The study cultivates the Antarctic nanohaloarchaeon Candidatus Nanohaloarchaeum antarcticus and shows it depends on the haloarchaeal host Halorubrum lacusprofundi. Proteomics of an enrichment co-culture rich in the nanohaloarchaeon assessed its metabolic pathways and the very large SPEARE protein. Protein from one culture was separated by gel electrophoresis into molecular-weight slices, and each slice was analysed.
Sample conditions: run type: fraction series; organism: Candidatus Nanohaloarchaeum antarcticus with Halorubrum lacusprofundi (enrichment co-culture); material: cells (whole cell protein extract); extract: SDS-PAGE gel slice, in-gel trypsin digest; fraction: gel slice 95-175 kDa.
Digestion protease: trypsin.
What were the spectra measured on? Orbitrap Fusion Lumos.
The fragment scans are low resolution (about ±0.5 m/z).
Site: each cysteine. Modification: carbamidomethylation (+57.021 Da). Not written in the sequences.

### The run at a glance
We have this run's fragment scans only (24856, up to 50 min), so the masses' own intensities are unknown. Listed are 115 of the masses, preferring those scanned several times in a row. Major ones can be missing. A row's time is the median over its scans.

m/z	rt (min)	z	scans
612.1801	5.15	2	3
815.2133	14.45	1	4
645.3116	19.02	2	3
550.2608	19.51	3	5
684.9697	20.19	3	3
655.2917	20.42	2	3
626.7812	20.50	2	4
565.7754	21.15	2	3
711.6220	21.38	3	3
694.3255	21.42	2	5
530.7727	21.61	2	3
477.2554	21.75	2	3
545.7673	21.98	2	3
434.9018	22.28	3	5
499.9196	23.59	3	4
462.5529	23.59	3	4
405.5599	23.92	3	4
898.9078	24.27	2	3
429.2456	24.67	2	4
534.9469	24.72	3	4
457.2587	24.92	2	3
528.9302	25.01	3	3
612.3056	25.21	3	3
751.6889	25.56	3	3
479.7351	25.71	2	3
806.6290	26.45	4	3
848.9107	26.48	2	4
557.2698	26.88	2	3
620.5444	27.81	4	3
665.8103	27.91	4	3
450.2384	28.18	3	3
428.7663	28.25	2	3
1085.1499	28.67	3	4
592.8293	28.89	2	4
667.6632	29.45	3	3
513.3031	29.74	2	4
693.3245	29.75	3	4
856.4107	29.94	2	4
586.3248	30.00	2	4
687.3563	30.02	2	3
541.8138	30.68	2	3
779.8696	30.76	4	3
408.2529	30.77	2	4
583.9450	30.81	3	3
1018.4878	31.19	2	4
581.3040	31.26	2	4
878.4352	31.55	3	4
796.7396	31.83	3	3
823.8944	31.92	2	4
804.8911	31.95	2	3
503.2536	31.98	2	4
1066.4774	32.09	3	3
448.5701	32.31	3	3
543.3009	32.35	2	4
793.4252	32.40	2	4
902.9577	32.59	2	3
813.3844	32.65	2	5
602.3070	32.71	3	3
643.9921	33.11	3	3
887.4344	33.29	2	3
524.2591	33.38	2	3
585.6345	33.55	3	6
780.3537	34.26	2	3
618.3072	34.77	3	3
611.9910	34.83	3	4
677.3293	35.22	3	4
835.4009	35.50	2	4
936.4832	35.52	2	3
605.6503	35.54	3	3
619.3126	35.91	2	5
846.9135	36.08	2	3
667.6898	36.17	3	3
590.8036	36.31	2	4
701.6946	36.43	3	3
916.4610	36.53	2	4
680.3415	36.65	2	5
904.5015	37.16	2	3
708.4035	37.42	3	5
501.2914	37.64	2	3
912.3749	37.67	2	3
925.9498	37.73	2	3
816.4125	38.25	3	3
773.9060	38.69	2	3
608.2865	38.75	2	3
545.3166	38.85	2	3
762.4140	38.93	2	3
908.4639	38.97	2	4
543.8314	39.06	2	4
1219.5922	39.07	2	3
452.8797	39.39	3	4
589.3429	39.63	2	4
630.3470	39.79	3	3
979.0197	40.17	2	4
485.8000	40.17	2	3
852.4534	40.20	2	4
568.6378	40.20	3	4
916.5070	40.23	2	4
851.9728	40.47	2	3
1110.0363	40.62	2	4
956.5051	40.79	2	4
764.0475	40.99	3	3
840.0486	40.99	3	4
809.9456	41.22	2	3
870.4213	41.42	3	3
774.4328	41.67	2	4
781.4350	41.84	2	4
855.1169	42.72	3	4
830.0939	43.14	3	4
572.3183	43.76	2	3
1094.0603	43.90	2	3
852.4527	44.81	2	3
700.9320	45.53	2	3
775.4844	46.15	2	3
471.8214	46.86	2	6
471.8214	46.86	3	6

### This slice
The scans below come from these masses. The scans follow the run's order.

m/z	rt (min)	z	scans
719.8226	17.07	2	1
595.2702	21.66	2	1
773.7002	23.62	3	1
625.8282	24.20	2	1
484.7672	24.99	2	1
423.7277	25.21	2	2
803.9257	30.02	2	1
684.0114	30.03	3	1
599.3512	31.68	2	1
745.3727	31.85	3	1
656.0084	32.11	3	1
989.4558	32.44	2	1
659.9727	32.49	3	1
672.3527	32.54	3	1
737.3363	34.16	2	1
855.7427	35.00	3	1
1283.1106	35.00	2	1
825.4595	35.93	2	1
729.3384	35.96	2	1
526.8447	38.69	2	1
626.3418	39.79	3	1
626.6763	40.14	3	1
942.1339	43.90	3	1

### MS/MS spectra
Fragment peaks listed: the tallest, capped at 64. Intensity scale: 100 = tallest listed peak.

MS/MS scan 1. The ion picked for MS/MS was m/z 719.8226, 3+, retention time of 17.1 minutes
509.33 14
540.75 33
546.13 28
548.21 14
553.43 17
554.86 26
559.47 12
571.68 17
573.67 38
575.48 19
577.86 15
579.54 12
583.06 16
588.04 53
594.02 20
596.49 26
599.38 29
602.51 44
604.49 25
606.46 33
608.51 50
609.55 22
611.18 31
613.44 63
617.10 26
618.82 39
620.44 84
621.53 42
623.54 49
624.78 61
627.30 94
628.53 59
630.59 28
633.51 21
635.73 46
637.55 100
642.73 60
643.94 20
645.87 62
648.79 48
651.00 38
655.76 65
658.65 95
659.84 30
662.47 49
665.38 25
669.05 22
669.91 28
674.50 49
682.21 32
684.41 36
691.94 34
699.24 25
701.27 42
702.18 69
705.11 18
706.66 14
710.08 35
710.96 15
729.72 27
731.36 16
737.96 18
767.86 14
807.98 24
Peak labels: no assignments
Peptide call: unknown

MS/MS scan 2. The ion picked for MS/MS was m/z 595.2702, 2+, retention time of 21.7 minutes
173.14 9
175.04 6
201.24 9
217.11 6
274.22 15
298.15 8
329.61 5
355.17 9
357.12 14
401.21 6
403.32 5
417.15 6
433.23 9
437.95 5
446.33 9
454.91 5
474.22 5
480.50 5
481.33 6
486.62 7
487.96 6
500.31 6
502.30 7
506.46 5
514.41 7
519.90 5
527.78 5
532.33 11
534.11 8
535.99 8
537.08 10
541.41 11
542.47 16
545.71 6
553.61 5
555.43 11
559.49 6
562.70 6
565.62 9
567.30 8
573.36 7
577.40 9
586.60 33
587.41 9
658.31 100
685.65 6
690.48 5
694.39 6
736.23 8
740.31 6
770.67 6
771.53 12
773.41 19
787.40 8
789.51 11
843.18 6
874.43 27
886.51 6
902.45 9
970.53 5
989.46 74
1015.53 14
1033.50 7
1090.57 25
Peak labels:
* 173.14 = a2
* 201.24 = b2
* 274.22 = y2
* 298.15 = b3-H2O
* 417.15 = b4
* 437.95 = y8^2
* 446.33 = y4
* 514.41 = b5-H2O
* 532.33 = b5
* 586.60 = parent-H2O^2
* 658.31 = y6
* 773.41 = y7
* 874.43 = y8
* 989.46 = y9
* 1015.53 = b10
* 1090.57 = y10
Peptide call: VTDTDPN(deam)GDVR (95%)

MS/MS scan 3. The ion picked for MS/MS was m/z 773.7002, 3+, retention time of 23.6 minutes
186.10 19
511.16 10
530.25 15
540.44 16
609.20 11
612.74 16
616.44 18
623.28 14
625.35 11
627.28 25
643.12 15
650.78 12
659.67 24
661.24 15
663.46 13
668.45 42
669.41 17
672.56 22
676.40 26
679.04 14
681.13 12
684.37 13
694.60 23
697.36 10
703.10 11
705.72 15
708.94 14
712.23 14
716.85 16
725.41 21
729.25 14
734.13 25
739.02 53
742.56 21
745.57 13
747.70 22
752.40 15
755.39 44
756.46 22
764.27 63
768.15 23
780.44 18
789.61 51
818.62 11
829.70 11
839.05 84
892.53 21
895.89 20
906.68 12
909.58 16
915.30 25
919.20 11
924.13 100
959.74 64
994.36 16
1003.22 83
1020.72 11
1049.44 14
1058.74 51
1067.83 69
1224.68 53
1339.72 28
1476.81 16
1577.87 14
Peak labels:
* 186.10 = b2
* 511.16 = y8^2
* 530.25 = b6
* 540.44 = y4
* 612.74 = y10^2
* 616.44 = y16^3
* 625.35 = b7-H2O
* 627.28 = y5
* 650.78 = b13^2
* 712.23 = y19^3
* 725.41 = b8-NH3
* 739.02 = y12^2
* 742.56 = b8
* 764.27 = y6
* 768.15 = parent-H2O^3
* 780.44 = y13-H2O^2
* 789.61 = y13^2
* 839.05 = y14^2
* 892.53 = y7
* 895.89 = y15^2
* 924.13 = y16^2
* 959.74 = y17^2
* 1003.22 = y18^2
* 1020.72 = y8
* 1058.74 = y19-H2O^2
* 1067.83 = y19^2
* 1224.68 = y10
* 1339.72 = y11
* 1476.81 = y12
* 1577.87 = y13
Peptide call: GQESAGIVTHDGFQQHSHVER (99%)

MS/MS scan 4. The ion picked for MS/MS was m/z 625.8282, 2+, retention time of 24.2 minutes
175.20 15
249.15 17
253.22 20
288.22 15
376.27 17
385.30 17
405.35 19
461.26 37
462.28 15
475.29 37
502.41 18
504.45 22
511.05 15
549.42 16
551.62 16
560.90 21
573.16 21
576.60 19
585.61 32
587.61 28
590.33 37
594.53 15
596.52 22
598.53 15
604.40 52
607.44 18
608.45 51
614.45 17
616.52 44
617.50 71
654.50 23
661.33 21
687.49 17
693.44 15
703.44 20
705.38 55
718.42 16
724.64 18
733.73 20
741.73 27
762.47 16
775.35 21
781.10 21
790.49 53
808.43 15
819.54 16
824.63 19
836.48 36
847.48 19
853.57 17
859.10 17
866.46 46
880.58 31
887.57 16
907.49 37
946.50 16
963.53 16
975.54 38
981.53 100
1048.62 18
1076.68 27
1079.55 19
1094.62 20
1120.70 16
Peak labels:
* 175.20 = y1
* 253.22 = b2-NH3
* 385.30 = b3
* 461.26 = y4
* 462.28 = y4 13C
* 590.33 = y5
* 616.52 = parent-H2O^2
* 661.33 = b5
* 703.44 = y6
* 762.47 = a6
* 790.49 = b6
* 847.48 = b7
* 866.46 = y7
* 963.53 = y8-H2O
* 975.54 = b8
* 981.53 = y8
* 1048.62 = a9
* 1076.68 = b9
Peptide call: LRDYIEGQTR (99%)

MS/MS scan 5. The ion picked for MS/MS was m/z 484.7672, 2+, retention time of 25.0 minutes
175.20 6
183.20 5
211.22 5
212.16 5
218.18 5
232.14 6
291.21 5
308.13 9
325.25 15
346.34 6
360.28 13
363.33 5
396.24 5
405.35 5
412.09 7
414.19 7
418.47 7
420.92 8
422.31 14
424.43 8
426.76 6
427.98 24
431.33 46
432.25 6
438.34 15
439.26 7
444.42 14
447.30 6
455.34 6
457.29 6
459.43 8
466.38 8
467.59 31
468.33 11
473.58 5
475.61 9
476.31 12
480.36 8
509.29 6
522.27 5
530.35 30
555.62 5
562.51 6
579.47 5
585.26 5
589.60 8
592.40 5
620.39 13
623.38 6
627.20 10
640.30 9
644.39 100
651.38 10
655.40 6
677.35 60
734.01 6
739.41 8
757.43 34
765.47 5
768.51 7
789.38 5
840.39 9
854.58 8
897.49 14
Peak labels:
* 175.20 = y1
* 212.16 = b2
* 232.14 = y2
* 308.13 = b3-NH3
* 325.25 = b3
* 360.28 = y3
* 422.31 = b4-NH3
* 427.98 = y8^2
* 431.33 = y4
* 432.25 = y4 13C
* 530.35 = y5
* 592.40 = b6-NH3
* 644.39 = y6
* 757.43 = y7
* 854.58 = y8
Peptide call: NPLNVAQGR (99%)

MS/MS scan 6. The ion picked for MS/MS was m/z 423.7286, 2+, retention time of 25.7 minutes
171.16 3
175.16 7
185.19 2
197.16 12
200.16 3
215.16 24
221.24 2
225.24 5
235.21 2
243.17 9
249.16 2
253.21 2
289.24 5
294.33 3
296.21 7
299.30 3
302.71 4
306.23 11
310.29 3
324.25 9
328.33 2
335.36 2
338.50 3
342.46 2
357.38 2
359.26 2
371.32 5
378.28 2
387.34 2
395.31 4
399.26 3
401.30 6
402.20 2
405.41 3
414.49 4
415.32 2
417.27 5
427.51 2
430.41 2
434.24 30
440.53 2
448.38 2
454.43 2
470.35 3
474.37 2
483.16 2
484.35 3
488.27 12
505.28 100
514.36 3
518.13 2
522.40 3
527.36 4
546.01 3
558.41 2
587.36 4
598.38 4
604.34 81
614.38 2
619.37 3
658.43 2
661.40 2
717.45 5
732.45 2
Peak labels:
* 175.16 = y1
* 215.16 = a2
* 225.24 = b2-H2O
* 243.17 = b2
* 306.23 = y2
* 324.25 = b3-H2O
* 395.31 = b4-H2O
* 417.27 = y3-NH3
* 434.24 = y3
* 488.27 = y4-NH3
* 505.28 = y4
* 587.36 = y5-NH3
* 604.34 = y5
* 717.45 = y6
Peptide call: ELVAQMR (99%)

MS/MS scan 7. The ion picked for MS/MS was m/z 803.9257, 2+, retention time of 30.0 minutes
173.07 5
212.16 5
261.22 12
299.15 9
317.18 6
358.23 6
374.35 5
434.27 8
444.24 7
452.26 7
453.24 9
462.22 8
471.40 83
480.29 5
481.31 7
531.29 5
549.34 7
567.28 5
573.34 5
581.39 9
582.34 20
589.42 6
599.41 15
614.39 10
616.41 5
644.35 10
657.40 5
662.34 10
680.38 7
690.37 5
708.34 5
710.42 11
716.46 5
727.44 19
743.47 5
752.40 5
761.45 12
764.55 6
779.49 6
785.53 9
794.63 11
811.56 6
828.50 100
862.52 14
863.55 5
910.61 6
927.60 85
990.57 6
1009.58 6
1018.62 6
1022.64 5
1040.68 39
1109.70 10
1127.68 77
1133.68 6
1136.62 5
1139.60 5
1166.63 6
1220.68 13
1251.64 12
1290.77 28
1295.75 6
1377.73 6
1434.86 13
Peak labels:
* 173.07 = b2
* 212.16 = b3-H2O
* 261.22 = y3
* 299.15 = b4-H2O
* 317.18 = b4
* 374.35 = y4
* 452.26 = a5
* 453.24 = y5-H2O
* 462.22 = b5-H2O
* 471.40 = y5
* 480.29 = b5
* 549.34 = b6-H2O
* 567.28 = b6
* 581.39 = y6-H2O
* 582.34 = y6-NH3
* 599.41 = y6
* 662.34 = b7-H2O
* 680.38 = b7
* 710.42 = y7-NH3
* 727.44 = y7
* 761.45 = b8-H2O
* 779.49 = b8
* 811.56 = y8-NH3
* 828.50 = y8
* 862.52 = b9-H2O
* 863.55 = b9-H2O 13C
* 910.61 = y9-NH3
* 927.60 = y9
* 990.57 = b10-H2O
* 1022.64 = y10-H2O
* 1040.68 = y10
* 1109.70 = y11-H2O
* 1127.68 = y11
* 1136.62 = b11
* 1290.77 = y12
* 1377.73 = y13
* 1434.86 = y14
Peptide call: ATGSYSLVTQQPLGGK (99%)

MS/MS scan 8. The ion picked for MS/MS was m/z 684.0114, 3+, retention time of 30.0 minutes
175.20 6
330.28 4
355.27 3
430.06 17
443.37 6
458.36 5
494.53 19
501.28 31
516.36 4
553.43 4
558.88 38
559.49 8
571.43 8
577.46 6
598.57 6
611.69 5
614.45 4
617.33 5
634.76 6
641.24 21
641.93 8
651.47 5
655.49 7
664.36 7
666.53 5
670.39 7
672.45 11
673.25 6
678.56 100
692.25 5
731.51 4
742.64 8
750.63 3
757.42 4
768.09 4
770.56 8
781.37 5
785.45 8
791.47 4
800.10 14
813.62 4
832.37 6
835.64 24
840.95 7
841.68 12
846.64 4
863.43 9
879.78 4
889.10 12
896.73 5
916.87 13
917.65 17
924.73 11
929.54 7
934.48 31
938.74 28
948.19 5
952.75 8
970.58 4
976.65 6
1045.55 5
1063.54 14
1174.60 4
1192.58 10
Peak labels:
* 175.20 = y1
* 430.06 = y7^2
* 494.53 = y8^2
* 501.28 = y12^3
* 516.36 = y4
* 558.88 = y9^2
* 641.24 = y16^3
* 655.49 = y5-NH3
* 672.45 = y5
* 768.09 = b13^2
* 832.37 = b14^2
* 841.68 = y7-NH3
* 889.10 = b15^2
* 916.87 = y15-H2O^2 or y15-NH3^2
* 934.48 = b8
* 938.74 = b16^2
* 1045.55 = b9-H2O
* 1063.54 = b9
* 1174.60 = b10-H2O
* 1192.58 = b10
Peptide call: EAYADRLDEESVREIVR (99%)

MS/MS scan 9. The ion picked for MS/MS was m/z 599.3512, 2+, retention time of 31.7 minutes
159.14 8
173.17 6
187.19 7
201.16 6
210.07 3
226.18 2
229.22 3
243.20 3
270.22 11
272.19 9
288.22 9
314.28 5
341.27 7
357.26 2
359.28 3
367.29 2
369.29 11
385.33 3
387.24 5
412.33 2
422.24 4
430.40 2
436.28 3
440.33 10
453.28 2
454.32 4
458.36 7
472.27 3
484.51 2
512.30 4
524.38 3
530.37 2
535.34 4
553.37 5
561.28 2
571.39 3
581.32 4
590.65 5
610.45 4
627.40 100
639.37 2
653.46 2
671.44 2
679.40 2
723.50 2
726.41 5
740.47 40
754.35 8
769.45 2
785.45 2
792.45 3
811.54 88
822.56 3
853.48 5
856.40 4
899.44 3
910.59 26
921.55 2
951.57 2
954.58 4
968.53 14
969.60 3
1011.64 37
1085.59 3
Peak labels:
* 159.14 = a2
* 187.19 = b2
* 270.22 = b3-H2O or y2-H2O
* 288.22 = b3 or y2
* 314.28 = y5^2
* 359.28 = a4
* 369.29 = b4-H2O
* 385.33 = y3-NH3
* 387.24 = b4
* 440.33 = b5-H2O
* 458.36 = b5
* 512.30 = y4-H2O
* 530.37 = y4
* 553.37 = b6-H2O
* 571.39 = b6
* 610.45 = y5-NH3
* 627.40 = y5
* 723.50 = y6-NH3
* 740.47 = y6
* 811.54 = y7
* 910.59 = y8 or b9
* 1011.64 = y9
Peptide call: SVTVALPQNLR (99%)

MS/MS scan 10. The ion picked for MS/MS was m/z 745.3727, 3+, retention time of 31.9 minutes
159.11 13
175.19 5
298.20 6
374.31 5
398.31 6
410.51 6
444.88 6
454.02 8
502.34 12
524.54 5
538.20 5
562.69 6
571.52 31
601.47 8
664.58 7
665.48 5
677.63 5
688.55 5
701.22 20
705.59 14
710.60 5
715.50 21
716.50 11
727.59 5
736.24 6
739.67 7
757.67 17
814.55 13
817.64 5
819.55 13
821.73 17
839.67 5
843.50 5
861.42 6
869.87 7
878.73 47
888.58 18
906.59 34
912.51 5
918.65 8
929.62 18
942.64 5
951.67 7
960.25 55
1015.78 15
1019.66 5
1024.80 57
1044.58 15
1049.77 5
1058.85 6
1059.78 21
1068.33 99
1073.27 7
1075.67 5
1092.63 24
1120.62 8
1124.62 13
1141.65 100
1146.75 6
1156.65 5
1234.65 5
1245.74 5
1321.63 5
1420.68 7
Peak labels:
* 175.19 = y1
* 298.20 = b3-H2O
* 502.34 = y4
* 601.47 = y5
* 701.22 = y12^2
* 715.50 = y6
* 716.50 = y6 13C
* 757.67 = y13^2
* 814.55 = y7
* 817.64 = b14^2
* 821.73 = y14^2
* 878.73 = y15^2
* 888.58 = b8-NH3
* 912.51 = y8-NH3
* 929.62 = y8
* 960.25 = y16^2
* 1015.78 = y17-H2O^2
* 1024.80 = y17^2
* 1044.58 = b9-NH3
* 1068.33 = y18^2
* 1156.65 = y10-NH3
* 1420.68 = b12
Peptide call: VSEYNQLARDEDVNVLVDR (99%)

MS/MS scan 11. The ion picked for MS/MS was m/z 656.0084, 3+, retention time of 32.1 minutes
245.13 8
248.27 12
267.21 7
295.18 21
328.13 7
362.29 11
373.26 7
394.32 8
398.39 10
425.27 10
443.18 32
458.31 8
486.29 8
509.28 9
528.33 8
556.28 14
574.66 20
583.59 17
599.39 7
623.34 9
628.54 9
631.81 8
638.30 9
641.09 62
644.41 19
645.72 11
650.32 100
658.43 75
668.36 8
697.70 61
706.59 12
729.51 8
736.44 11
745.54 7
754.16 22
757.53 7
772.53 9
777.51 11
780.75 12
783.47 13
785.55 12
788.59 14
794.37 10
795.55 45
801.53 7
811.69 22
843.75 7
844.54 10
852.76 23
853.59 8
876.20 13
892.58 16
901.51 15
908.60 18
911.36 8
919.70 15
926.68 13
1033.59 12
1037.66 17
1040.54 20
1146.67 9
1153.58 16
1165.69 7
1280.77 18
Peak labels:
* 248.27 = y2
* 328.13 = b3-NH3
* 398.39 = y7^2
* 443.18 = b4-NH3
* 556.28 = b5-NH3
* 583.59 = y10^2
* 641.09 = y11^2
* 650.32 = parent-H2O^3
* 658.43 = y6
* 668.36 = b6-H2O
* 697.70 = y12^2
* 754.16 = y13^2 or b13^2
* 777.51 = y7-H2O
* 783.47 = b7-H2O
* 795.55 = y7
* 801.53 = b7
* 811.69 = y14^2
* 876.20 = y15^2
* 901.51 = b16-H2O^2 or a8
* 908.60 = y8
* 919.70 = y16^2
* 1037.66 = y9
* 1040.54 = b9-H2O
* 1153.58 = b10-H2O
* 1165.69 = y10
* 1280.77 = y11
Peptide call: QSEDLLDQEIHPTVITK (99%)

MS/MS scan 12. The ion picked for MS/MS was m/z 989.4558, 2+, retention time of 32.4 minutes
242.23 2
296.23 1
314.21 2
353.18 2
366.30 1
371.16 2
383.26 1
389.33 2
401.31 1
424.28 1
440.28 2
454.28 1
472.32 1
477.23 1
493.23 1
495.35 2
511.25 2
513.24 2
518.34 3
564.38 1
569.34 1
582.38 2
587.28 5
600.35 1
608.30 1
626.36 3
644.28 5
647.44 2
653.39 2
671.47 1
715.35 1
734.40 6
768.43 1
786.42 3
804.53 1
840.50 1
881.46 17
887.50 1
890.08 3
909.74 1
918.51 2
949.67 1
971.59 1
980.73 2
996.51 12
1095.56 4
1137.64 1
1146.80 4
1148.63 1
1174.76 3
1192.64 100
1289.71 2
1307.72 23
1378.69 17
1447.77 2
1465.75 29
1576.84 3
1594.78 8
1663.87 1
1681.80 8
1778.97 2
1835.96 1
Peak labels:
* 389.33 = y3
* 495.35 = b6-H2O
* 518.34 = y4
* 734.40 = y6
* 786.42 = b9
* 881.46 = y7
* 890.08 = y16^2
* 918.51 = y17^2
* 996.51 = y8
* 1095.56 = y9
* 1174.76 = y10-H2O
* 1192.64 = y10
* 1289.71 = y11-H2O
* 1307.72 = y11
* 1378.69 = y12
* 1465.75 = y13
* 1576.84 = y14-H2O
* 1594.78 = y14
* 1681.80 = y15
Peptide call: AAGPSESADPVDFSEETLR (99%)

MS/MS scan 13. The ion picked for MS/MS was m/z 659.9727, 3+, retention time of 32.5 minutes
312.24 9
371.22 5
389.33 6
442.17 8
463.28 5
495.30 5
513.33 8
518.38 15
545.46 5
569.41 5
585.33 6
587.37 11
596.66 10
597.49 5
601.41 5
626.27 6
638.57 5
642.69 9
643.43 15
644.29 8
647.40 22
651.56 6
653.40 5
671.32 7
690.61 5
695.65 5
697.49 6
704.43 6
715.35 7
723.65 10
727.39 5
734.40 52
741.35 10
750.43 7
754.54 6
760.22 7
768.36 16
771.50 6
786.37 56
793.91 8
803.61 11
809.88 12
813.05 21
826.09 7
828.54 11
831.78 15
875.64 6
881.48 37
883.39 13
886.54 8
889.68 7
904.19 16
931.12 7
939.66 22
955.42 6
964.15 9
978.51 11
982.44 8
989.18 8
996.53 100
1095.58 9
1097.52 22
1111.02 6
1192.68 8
Same neutral mass as scan 12, in a different charge state and at about the same time. Shared peaks include that scan's b9, y3, y4, y6, y7, y8, y9 and y10.
Peak labels:
* 371.22 = y3-H2O
* 389.33 = y3
* 442.17 = b10^2
* 495.30 = b6-H2O
* 513.33 = b6
* 518.38 = y4
* 596.66 = y10^2
* 647.40 = y5
* 671.32 = b8
* 734.40 = y6
* 768.36 = b9-H2O
* 786.37 = b9
* 881.48 = y7
* 883.39 = b10
* 978.51 = y8-H2O
* 982.44 = b11
* 996.53 = y8
* 1095.58 = y9
* 1097.52 = b12
* 1192.68 = y10
Peptide call: AAGPSESADPVDFSEETLR (99%)

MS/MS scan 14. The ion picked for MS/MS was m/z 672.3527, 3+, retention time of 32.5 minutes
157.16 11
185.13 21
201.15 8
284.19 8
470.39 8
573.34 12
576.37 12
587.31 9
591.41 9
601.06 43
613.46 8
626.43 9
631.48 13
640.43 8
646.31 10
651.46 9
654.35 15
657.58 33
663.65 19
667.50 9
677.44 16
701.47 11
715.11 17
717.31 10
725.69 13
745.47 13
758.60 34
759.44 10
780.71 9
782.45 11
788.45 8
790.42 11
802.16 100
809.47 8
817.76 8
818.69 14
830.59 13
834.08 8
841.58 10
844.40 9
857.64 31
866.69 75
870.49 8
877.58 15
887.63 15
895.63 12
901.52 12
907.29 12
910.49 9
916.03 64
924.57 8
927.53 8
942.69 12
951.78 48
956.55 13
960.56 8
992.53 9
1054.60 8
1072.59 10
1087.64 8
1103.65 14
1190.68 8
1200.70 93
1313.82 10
Peak labels:
* 157.16 = a2
* 185.13 = b2
* 284.19 = b3
* 587.31 = b6
* 601.06 = y10^2
* 657.58 = y11^2
* 701.47 = y5
* 715.11 = y12^2
* 758.60 = y13^2
* 802.16 = y14^2
* 830.59 = y6
* 857.64 = y15-H2O^2
* 866.69 = y15^2
* 887.63 = y7
* 916.03 = y16^2
* 942.69 = y17-H2O^2
* 951.78 = y17^2
* 1103.65 = y9
* 1200.70 = y10
* 1313.82 = y11
Peptide call: IAVESSDLPSEGERVWLK (99%)

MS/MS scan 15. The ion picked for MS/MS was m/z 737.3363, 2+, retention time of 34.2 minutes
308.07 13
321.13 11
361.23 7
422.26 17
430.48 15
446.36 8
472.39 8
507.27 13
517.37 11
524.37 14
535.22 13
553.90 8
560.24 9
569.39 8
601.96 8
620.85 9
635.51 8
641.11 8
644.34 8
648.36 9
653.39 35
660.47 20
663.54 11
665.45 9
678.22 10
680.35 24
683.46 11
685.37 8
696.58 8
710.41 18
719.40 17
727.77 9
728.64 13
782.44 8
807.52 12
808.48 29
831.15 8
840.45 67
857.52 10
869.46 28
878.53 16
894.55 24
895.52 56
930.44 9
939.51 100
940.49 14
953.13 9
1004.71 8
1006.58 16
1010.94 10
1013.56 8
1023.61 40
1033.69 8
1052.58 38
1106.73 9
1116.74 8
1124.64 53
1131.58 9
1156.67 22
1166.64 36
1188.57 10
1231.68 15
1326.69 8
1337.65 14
Peak labels:
* 308.07 = b2
* 422.26 = b3
* 446.36 = y4
* 507.27 = a4
* 517.37 = y5
* 535.22 = b4
* 680.35 = y6
* 728.64 = parent-H2O^2
* 840.45 = y7
* 939.51 = y8
* 940.49 = y8 13C
* 1052.58 = y9
* 1166.64 = y10
* 1326.69 = y11
Peptide call: M(ox)CNIVCYALSAR (99%)

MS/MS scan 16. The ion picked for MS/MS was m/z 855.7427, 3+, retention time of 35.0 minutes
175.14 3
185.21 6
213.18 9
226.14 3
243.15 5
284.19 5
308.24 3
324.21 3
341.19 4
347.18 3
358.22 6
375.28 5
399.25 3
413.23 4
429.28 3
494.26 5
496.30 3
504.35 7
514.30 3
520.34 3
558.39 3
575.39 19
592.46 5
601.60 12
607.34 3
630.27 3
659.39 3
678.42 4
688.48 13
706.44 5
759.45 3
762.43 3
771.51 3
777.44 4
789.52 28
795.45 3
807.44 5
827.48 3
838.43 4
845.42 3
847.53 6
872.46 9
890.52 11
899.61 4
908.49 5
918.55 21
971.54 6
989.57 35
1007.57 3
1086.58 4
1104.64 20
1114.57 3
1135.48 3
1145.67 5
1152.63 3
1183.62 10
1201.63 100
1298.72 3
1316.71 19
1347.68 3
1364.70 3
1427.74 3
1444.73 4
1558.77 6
Peak labels:
* 175.14 = y1
* 185.21 = a2
* 213.18 = b2
* 375.28 = y3
* 504.35 = y4
* 520.34 = b4
* 558.39 = y5-NH3
* 575.39 = y5
* 601.60 = y11^2
* 678.42 = a6
* 688.48 = y6
* 706.44 = b6
* 789.52 = y7
* 807.44 = b7
* 890.52 = b8-H2O
* 908.49 = b8
* 918.55 = y8
* 971.54 = y9-H2O
* 989.57 = y9
* 1007.57 = b9
* 1086.58 = y10-H2O
* 1104.64 = y10
* 1145.67 = b21^2
* 1183.62 = y11-H2O
* 1201.63 = y11
* 1298.72 = y12-H2O
* 1316.71 = y12
* 1347.68 = b12-NH3
* 1364.70 = b12
* 1427.74 = y13-NH3
* 1444.73 = y13
Peptide call: VIFCADTTVNQDPDAETLAEVTR (99%)

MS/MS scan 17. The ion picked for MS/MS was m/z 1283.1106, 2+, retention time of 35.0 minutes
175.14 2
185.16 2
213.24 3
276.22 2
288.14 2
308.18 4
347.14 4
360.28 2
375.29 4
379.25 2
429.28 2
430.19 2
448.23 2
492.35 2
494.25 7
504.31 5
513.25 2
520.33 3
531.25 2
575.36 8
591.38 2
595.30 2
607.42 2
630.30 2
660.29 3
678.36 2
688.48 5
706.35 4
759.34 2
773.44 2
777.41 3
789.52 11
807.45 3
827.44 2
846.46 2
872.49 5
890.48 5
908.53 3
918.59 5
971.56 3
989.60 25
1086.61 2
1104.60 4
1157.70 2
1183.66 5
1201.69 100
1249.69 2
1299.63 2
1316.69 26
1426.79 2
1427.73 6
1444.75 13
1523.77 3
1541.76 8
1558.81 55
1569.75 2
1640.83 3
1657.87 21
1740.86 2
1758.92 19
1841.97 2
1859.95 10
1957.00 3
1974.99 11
Same neutral mass as scan 16, in a different charge state and at about the same time. Shared peaks include scan 16's y5, y6, y7, y8, y9, y11, y12 and y13.
Peak labels:
* 175.14 = y1
* 185.16 = a2
* 213.24 = b2
* 276.22 = y2
* 360.28 = b3
* 375.29 = y3
* 492.35 = a4
* 504.31 = y4
* 520.33 = b4
* 575.36 = y5
* 591.38 = b5
* 678.36 = a6
* 688.48 = y6
* 706.35 = b6
* 789.52 = y7
* 807.45 = b7
* 890.48 = b8-H2O
* 908.53 = b8
* 918.59 = y8
* 971.56 = y9-H2O
* 989.60 = y9
* 1086.61 = y10-H2O
* 1183.66 = y11-H2O
* 1201.69 = y11
* 1249.69 = b11
* 1299.63 = y12-NH3
* 1316.69 = y12
* 1426.79 = y13-H2O
* 1427.73 = y13-NH3
* 1444.75 = y13
* 1541.76 = y14-NH3
* 1558.81 = y14
* 1640.83 = y15-NH3
* 1657.87 = y15
* 1740.86 = y16-H2O
* 1758.92 = y16
* 1841.97 = y17-H2O
* 1859.95 = y17
* 1957.00 = y18-H2O
* 1974.99 = y18
Peptide call: VIFCADTTVNQDPDAETLAEVTR (99%)

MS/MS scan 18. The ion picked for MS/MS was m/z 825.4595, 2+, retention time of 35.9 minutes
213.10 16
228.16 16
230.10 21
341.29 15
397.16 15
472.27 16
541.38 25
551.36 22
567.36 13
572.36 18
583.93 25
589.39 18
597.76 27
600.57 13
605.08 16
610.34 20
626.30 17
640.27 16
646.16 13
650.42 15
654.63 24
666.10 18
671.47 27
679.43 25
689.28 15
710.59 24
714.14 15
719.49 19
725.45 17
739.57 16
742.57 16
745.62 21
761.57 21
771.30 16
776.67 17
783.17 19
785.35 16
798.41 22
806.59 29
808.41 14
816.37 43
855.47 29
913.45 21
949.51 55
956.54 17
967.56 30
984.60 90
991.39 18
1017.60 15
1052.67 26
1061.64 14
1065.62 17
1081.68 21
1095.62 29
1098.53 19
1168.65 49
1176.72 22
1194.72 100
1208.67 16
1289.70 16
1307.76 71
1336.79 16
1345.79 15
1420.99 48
Peak labels:
* 228.16 = b2
* 230.10 = y2
* 541.38 = b10^2
* 551.36 = y5-H2O
* 671.47 = b6
* 725.45 = b7-NH3
* 742.57 = b7
* 816.37 = parent-H2O^2
* 855.47 = b8
* 956.54 = a9
* 967.56 = b9-NH3
* 984.60 = b9
* 1081.68 = b10
* 1176.72 = b11-H2O
* 1194.72 = b11
* 1289.70 = b12-H2O
* 1307.76 = b12
* 1420.99 = b13
Peptide call: VKEQGEALEPILLNP (99%)

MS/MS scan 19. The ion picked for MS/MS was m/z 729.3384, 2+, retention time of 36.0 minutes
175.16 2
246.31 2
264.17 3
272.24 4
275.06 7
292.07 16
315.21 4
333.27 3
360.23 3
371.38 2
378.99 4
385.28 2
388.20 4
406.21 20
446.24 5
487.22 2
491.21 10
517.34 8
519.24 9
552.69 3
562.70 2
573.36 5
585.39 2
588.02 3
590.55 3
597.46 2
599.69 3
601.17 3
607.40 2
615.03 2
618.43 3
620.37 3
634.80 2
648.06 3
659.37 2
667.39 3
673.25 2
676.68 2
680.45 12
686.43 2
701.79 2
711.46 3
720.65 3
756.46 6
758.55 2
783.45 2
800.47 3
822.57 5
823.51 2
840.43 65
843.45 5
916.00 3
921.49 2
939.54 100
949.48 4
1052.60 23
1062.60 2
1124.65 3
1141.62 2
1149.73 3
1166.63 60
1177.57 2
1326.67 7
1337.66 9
Against scan 15, this peptide measures about 16.00 Da lighter. The peaks in common include that scan's y4, y5, y6, y7, y8, y9, y10 and y11. Shifted by that mass: that scan's b2 to 292.07, b3 to 406.21, b4 to 519.24.
Peak labels:
* 175.16 = y1
* 246.31 = y2
* 264.17 = a2
* 292.07 = b2
* 315.21 = y3-H2O
* 333.27 = y3
* 388.20 = b3-H2O
* 406.21 = b3
* 446.24 = y4
* 491.21 = a4
* 517.34 = y5
* 519.24 = b4
* 618.43 = b5
* 680.45 = y6
* 840.43 = y7
* 921.49 = y8-H2O
* 939.54 = y8
* 1052.60 = y9
* 1166.63 = y10
* 1326.67 = y11
Peptide call: MCNIVCYALSAR (99%)

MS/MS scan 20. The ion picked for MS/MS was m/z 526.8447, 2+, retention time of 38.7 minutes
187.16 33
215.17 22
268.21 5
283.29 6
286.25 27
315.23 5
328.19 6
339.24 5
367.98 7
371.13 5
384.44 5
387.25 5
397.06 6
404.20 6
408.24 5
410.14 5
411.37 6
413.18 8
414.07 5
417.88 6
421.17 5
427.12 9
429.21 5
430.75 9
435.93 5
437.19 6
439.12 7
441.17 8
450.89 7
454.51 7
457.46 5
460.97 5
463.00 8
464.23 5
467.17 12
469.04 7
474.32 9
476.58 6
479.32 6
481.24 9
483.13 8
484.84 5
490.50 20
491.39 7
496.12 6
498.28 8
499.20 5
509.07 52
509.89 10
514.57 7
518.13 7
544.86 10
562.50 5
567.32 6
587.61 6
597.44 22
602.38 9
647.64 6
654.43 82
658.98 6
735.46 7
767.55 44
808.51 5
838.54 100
Peak labels:
* 187.16 = a2
* 215.17 = b2
* 268.21 = b3-H2O
* 286.25 = b3
* 387.25 = y3
* 597.44 = y5
* 654.43 = y6
* 767.55 = y7
* 838.54 = y8
Peptide call: TLAIGPLVLR (99%)

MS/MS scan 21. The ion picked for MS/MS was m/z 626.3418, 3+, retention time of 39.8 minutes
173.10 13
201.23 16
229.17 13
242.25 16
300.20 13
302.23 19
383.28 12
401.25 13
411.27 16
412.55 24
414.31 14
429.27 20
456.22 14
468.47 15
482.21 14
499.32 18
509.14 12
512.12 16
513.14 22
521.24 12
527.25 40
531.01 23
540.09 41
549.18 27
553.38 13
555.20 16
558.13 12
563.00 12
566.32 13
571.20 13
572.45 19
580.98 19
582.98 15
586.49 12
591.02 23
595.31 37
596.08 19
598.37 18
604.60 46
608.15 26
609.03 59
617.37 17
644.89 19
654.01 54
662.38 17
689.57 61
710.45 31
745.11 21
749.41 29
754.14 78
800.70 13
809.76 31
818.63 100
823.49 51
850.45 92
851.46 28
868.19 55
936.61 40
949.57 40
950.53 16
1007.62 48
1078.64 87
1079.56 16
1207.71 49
Peak labels:
* 201.23 = y3^2
* 242.25 = b3
* 383.28 = y3-H2O
* 401.25 = y3
* 482.21 = b5-H2O
* 531.01 = y10-H2O^2
* 540.09 = y10^2
* 553.38 = b6-H2O
* 571.20 = b6
* 595.31 = y5
* 604.60 = y11^2
* 644.89 = y12-H2O^2
* 654.01 = y12^2
* 689.57 = y13^2
* 710.45 = y6
* 745.11 = y14-H2O^2
* 754.14 = y14^2
* 818.63 = y15^2
* 823.49 = y7
* 868.19 = y16^2
* 936.61 = y8
* 1007.62 = y9
* 1078.64 = y10
* 1079.56 = y10 13C
* 1207.71 = y11
Peptide call: AAVEEAVEAALLDHGLIR (99%)

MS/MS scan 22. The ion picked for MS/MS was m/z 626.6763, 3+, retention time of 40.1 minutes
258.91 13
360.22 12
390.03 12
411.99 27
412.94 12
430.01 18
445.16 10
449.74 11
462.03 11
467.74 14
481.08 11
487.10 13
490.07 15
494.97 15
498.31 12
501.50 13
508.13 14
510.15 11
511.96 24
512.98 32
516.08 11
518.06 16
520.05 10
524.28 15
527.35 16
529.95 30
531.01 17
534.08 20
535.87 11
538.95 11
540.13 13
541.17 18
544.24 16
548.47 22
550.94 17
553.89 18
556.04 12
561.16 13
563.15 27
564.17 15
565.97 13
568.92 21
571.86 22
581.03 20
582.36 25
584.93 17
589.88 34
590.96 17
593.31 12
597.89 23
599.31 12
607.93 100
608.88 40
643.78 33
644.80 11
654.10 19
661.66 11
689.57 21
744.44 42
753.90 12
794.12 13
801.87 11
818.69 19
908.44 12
Peak labels:
* 654.10 = y12^2
* 689.57 = y13^2
* 753.90 = y14^2
* 818.69 = y15^2
Peptide call: AAVEEAVEAALLDHGLIR picked at isotope +1 (50%); anything else (50%)

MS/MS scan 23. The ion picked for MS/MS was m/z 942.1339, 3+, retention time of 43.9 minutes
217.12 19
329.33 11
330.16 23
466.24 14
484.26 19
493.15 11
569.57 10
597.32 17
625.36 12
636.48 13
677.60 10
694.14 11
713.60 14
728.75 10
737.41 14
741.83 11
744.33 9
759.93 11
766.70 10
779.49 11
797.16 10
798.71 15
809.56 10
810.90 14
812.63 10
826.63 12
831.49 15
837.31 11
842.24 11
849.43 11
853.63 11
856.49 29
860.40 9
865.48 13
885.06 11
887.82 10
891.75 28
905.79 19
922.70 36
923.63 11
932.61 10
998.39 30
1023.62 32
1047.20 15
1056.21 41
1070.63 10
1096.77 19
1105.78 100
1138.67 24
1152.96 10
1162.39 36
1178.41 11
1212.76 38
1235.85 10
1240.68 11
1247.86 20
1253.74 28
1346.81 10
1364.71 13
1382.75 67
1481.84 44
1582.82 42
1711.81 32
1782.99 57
Peak labels:
* 217.12 = b2
* 330.16 = b3
* 484.26 = b5-H2O
* 597.32 = b6-H2O
* 636.48 = y6
* 737.41 = y7
* 741.83 = y14^2
* 856.49 = y16^2
* 865.48 = y8
* 922.70 = y9
* 923.63 = y9 13C
* 932.61 = y18-H2O^2
* 998.39 = y19^2
* 1023.62 = y10
* 1047.20 = y20-H2O^2
* 1056.21 = y20^2
* 1096.77 = y21-H2O^2 or b11-NH3
* 1105.78 = y21^2
* 1138.67 = y11
* 1162.39 = y22^2
* 1212.76 = y23^2
* 1253.74 = y12
* 1364.71 = y13-H2O
* 1382.75 = y13
* 1481.84 = y14
* 1582.82 = y15
* 1711.81 = y16
* 1782.99 = y17
Peptide call: SELATIVDNVAETVEDDTGKTFGGTVR (99%)

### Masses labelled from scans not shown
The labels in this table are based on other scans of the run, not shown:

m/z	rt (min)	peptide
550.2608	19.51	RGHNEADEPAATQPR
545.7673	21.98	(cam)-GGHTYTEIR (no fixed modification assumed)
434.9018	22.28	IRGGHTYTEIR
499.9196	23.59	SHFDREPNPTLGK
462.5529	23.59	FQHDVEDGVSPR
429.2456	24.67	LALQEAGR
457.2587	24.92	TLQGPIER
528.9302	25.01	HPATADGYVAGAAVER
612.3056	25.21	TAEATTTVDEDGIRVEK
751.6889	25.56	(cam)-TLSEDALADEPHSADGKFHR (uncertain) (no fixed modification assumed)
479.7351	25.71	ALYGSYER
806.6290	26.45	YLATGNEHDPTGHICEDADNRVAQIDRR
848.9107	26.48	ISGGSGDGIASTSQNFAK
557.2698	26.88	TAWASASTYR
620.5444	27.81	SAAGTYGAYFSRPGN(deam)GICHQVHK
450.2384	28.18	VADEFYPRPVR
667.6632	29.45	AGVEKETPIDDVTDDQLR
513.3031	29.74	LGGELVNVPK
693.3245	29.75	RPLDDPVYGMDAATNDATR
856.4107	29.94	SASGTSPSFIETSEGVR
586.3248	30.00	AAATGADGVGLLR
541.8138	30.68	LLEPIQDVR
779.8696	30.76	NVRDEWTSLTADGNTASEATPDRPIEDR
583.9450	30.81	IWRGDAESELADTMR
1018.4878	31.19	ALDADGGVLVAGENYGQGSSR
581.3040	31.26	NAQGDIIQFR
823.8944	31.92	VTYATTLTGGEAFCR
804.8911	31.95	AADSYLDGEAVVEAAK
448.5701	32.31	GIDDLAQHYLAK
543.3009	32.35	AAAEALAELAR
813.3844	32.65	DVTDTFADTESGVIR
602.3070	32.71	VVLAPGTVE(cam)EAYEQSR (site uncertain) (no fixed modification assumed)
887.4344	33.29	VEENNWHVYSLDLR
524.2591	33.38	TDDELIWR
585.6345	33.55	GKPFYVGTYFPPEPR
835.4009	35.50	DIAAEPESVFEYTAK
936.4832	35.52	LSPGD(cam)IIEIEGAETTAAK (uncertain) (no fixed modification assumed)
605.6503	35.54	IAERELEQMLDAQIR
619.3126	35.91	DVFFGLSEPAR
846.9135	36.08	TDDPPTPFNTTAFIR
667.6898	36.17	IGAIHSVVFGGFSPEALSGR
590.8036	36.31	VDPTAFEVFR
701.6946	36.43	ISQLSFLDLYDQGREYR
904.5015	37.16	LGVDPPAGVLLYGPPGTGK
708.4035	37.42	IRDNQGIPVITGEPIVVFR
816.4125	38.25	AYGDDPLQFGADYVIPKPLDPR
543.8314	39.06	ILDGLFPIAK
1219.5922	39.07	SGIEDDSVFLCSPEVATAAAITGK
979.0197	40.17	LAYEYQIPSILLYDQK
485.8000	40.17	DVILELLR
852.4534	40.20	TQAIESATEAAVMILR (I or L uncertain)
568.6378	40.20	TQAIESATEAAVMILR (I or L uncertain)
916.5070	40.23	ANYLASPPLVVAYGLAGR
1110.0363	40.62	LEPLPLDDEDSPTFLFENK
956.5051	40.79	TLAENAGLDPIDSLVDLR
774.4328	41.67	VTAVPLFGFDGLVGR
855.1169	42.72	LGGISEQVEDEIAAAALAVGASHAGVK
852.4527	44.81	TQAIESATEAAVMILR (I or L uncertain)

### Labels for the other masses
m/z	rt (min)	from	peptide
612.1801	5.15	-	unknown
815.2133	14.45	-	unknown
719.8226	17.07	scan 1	unknown
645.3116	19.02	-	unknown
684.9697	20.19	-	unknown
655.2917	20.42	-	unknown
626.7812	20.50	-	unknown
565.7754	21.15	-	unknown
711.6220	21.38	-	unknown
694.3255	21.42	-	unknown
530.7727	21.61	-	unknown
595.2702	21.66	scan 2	VTDTDPN(deam)GDVR
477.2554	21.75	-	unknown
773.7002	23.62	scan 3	GQESAGIVTHDGFQQHSHVER
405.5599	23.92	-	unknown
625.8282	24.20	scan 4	LRDYIEGQTR
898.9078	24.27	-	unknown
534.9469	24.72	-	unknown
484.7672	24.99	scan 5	NPLNVAQGR
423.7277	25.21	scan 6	ELVAQMR
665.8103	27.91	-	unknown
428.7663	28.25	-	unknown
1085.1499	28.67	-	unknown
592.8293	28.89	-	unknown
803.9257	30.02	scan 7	ATGSYSLVTQQPLGGK
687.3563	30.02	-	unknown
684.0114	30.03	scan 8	EAYADRLDEESVREIVR
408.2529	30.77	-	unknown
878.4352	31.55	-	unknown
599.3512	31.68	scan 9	SVTVALPQNLR
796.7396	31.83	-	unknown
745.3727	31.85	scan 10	VSEYNQLARDEDVNVLVDR
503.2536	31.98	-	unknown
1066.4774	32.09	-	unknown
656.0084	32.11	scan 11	QSEDLLDQEIHPTVITK
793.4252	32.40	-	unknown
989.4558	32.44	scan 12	AAGPSESADPVDFSEETLR
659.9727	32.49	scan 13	AAGPSESADPVDFSEETLR
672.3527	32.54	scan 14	IAVESSDLPSEGERVWLK
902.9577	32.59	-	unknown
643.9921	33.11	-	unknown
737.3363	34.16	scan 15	M(ox)CNIVCYALSAR
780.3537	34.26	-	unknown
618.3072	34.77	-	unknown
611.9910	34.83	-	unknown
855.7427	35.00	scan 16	VIFCADTTVNQDPDAETLAEVTR
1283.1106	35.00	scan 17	VIFCADTTVNQDPDAETLAEVTR
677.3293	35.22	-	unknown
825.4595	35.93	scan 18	VKEQGEALEPILLNP
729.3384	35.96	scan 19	MCNIVCYALSAR
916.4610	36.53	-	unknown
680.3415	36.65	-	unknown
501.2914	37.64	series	likely a PEG-type polymer or detergent, one of a series with steps of C2H4O
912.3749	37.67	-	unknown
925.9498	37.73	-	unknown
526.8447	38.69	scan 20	TLAIGPLVLR
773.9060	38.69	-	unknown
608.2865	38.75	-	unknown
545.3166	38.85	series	likely a PEG-type polymer or detergent, one of a series with steps of C2H4O
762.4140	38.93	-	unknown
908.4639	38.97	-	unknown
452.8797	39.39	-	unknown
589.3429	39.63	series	likely a PEG-type polymer or detergent, one of a series with steps of C2H4O
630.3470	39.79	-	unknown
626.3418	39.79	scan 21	AAVEEAVEAALLDHGLIR
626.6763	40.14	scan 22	AAVEEAVEAALLDHGLIR picked at isotope +1 (uncertain)
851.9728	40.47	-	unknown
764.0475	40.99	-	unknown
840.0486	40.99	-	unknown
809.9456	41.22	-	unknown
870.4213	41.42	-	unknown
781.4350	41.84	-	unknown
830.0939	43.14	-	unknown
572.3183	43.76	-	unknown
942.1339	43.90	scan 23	SELATIVDNVAETVEDDTGKTFGGTVR
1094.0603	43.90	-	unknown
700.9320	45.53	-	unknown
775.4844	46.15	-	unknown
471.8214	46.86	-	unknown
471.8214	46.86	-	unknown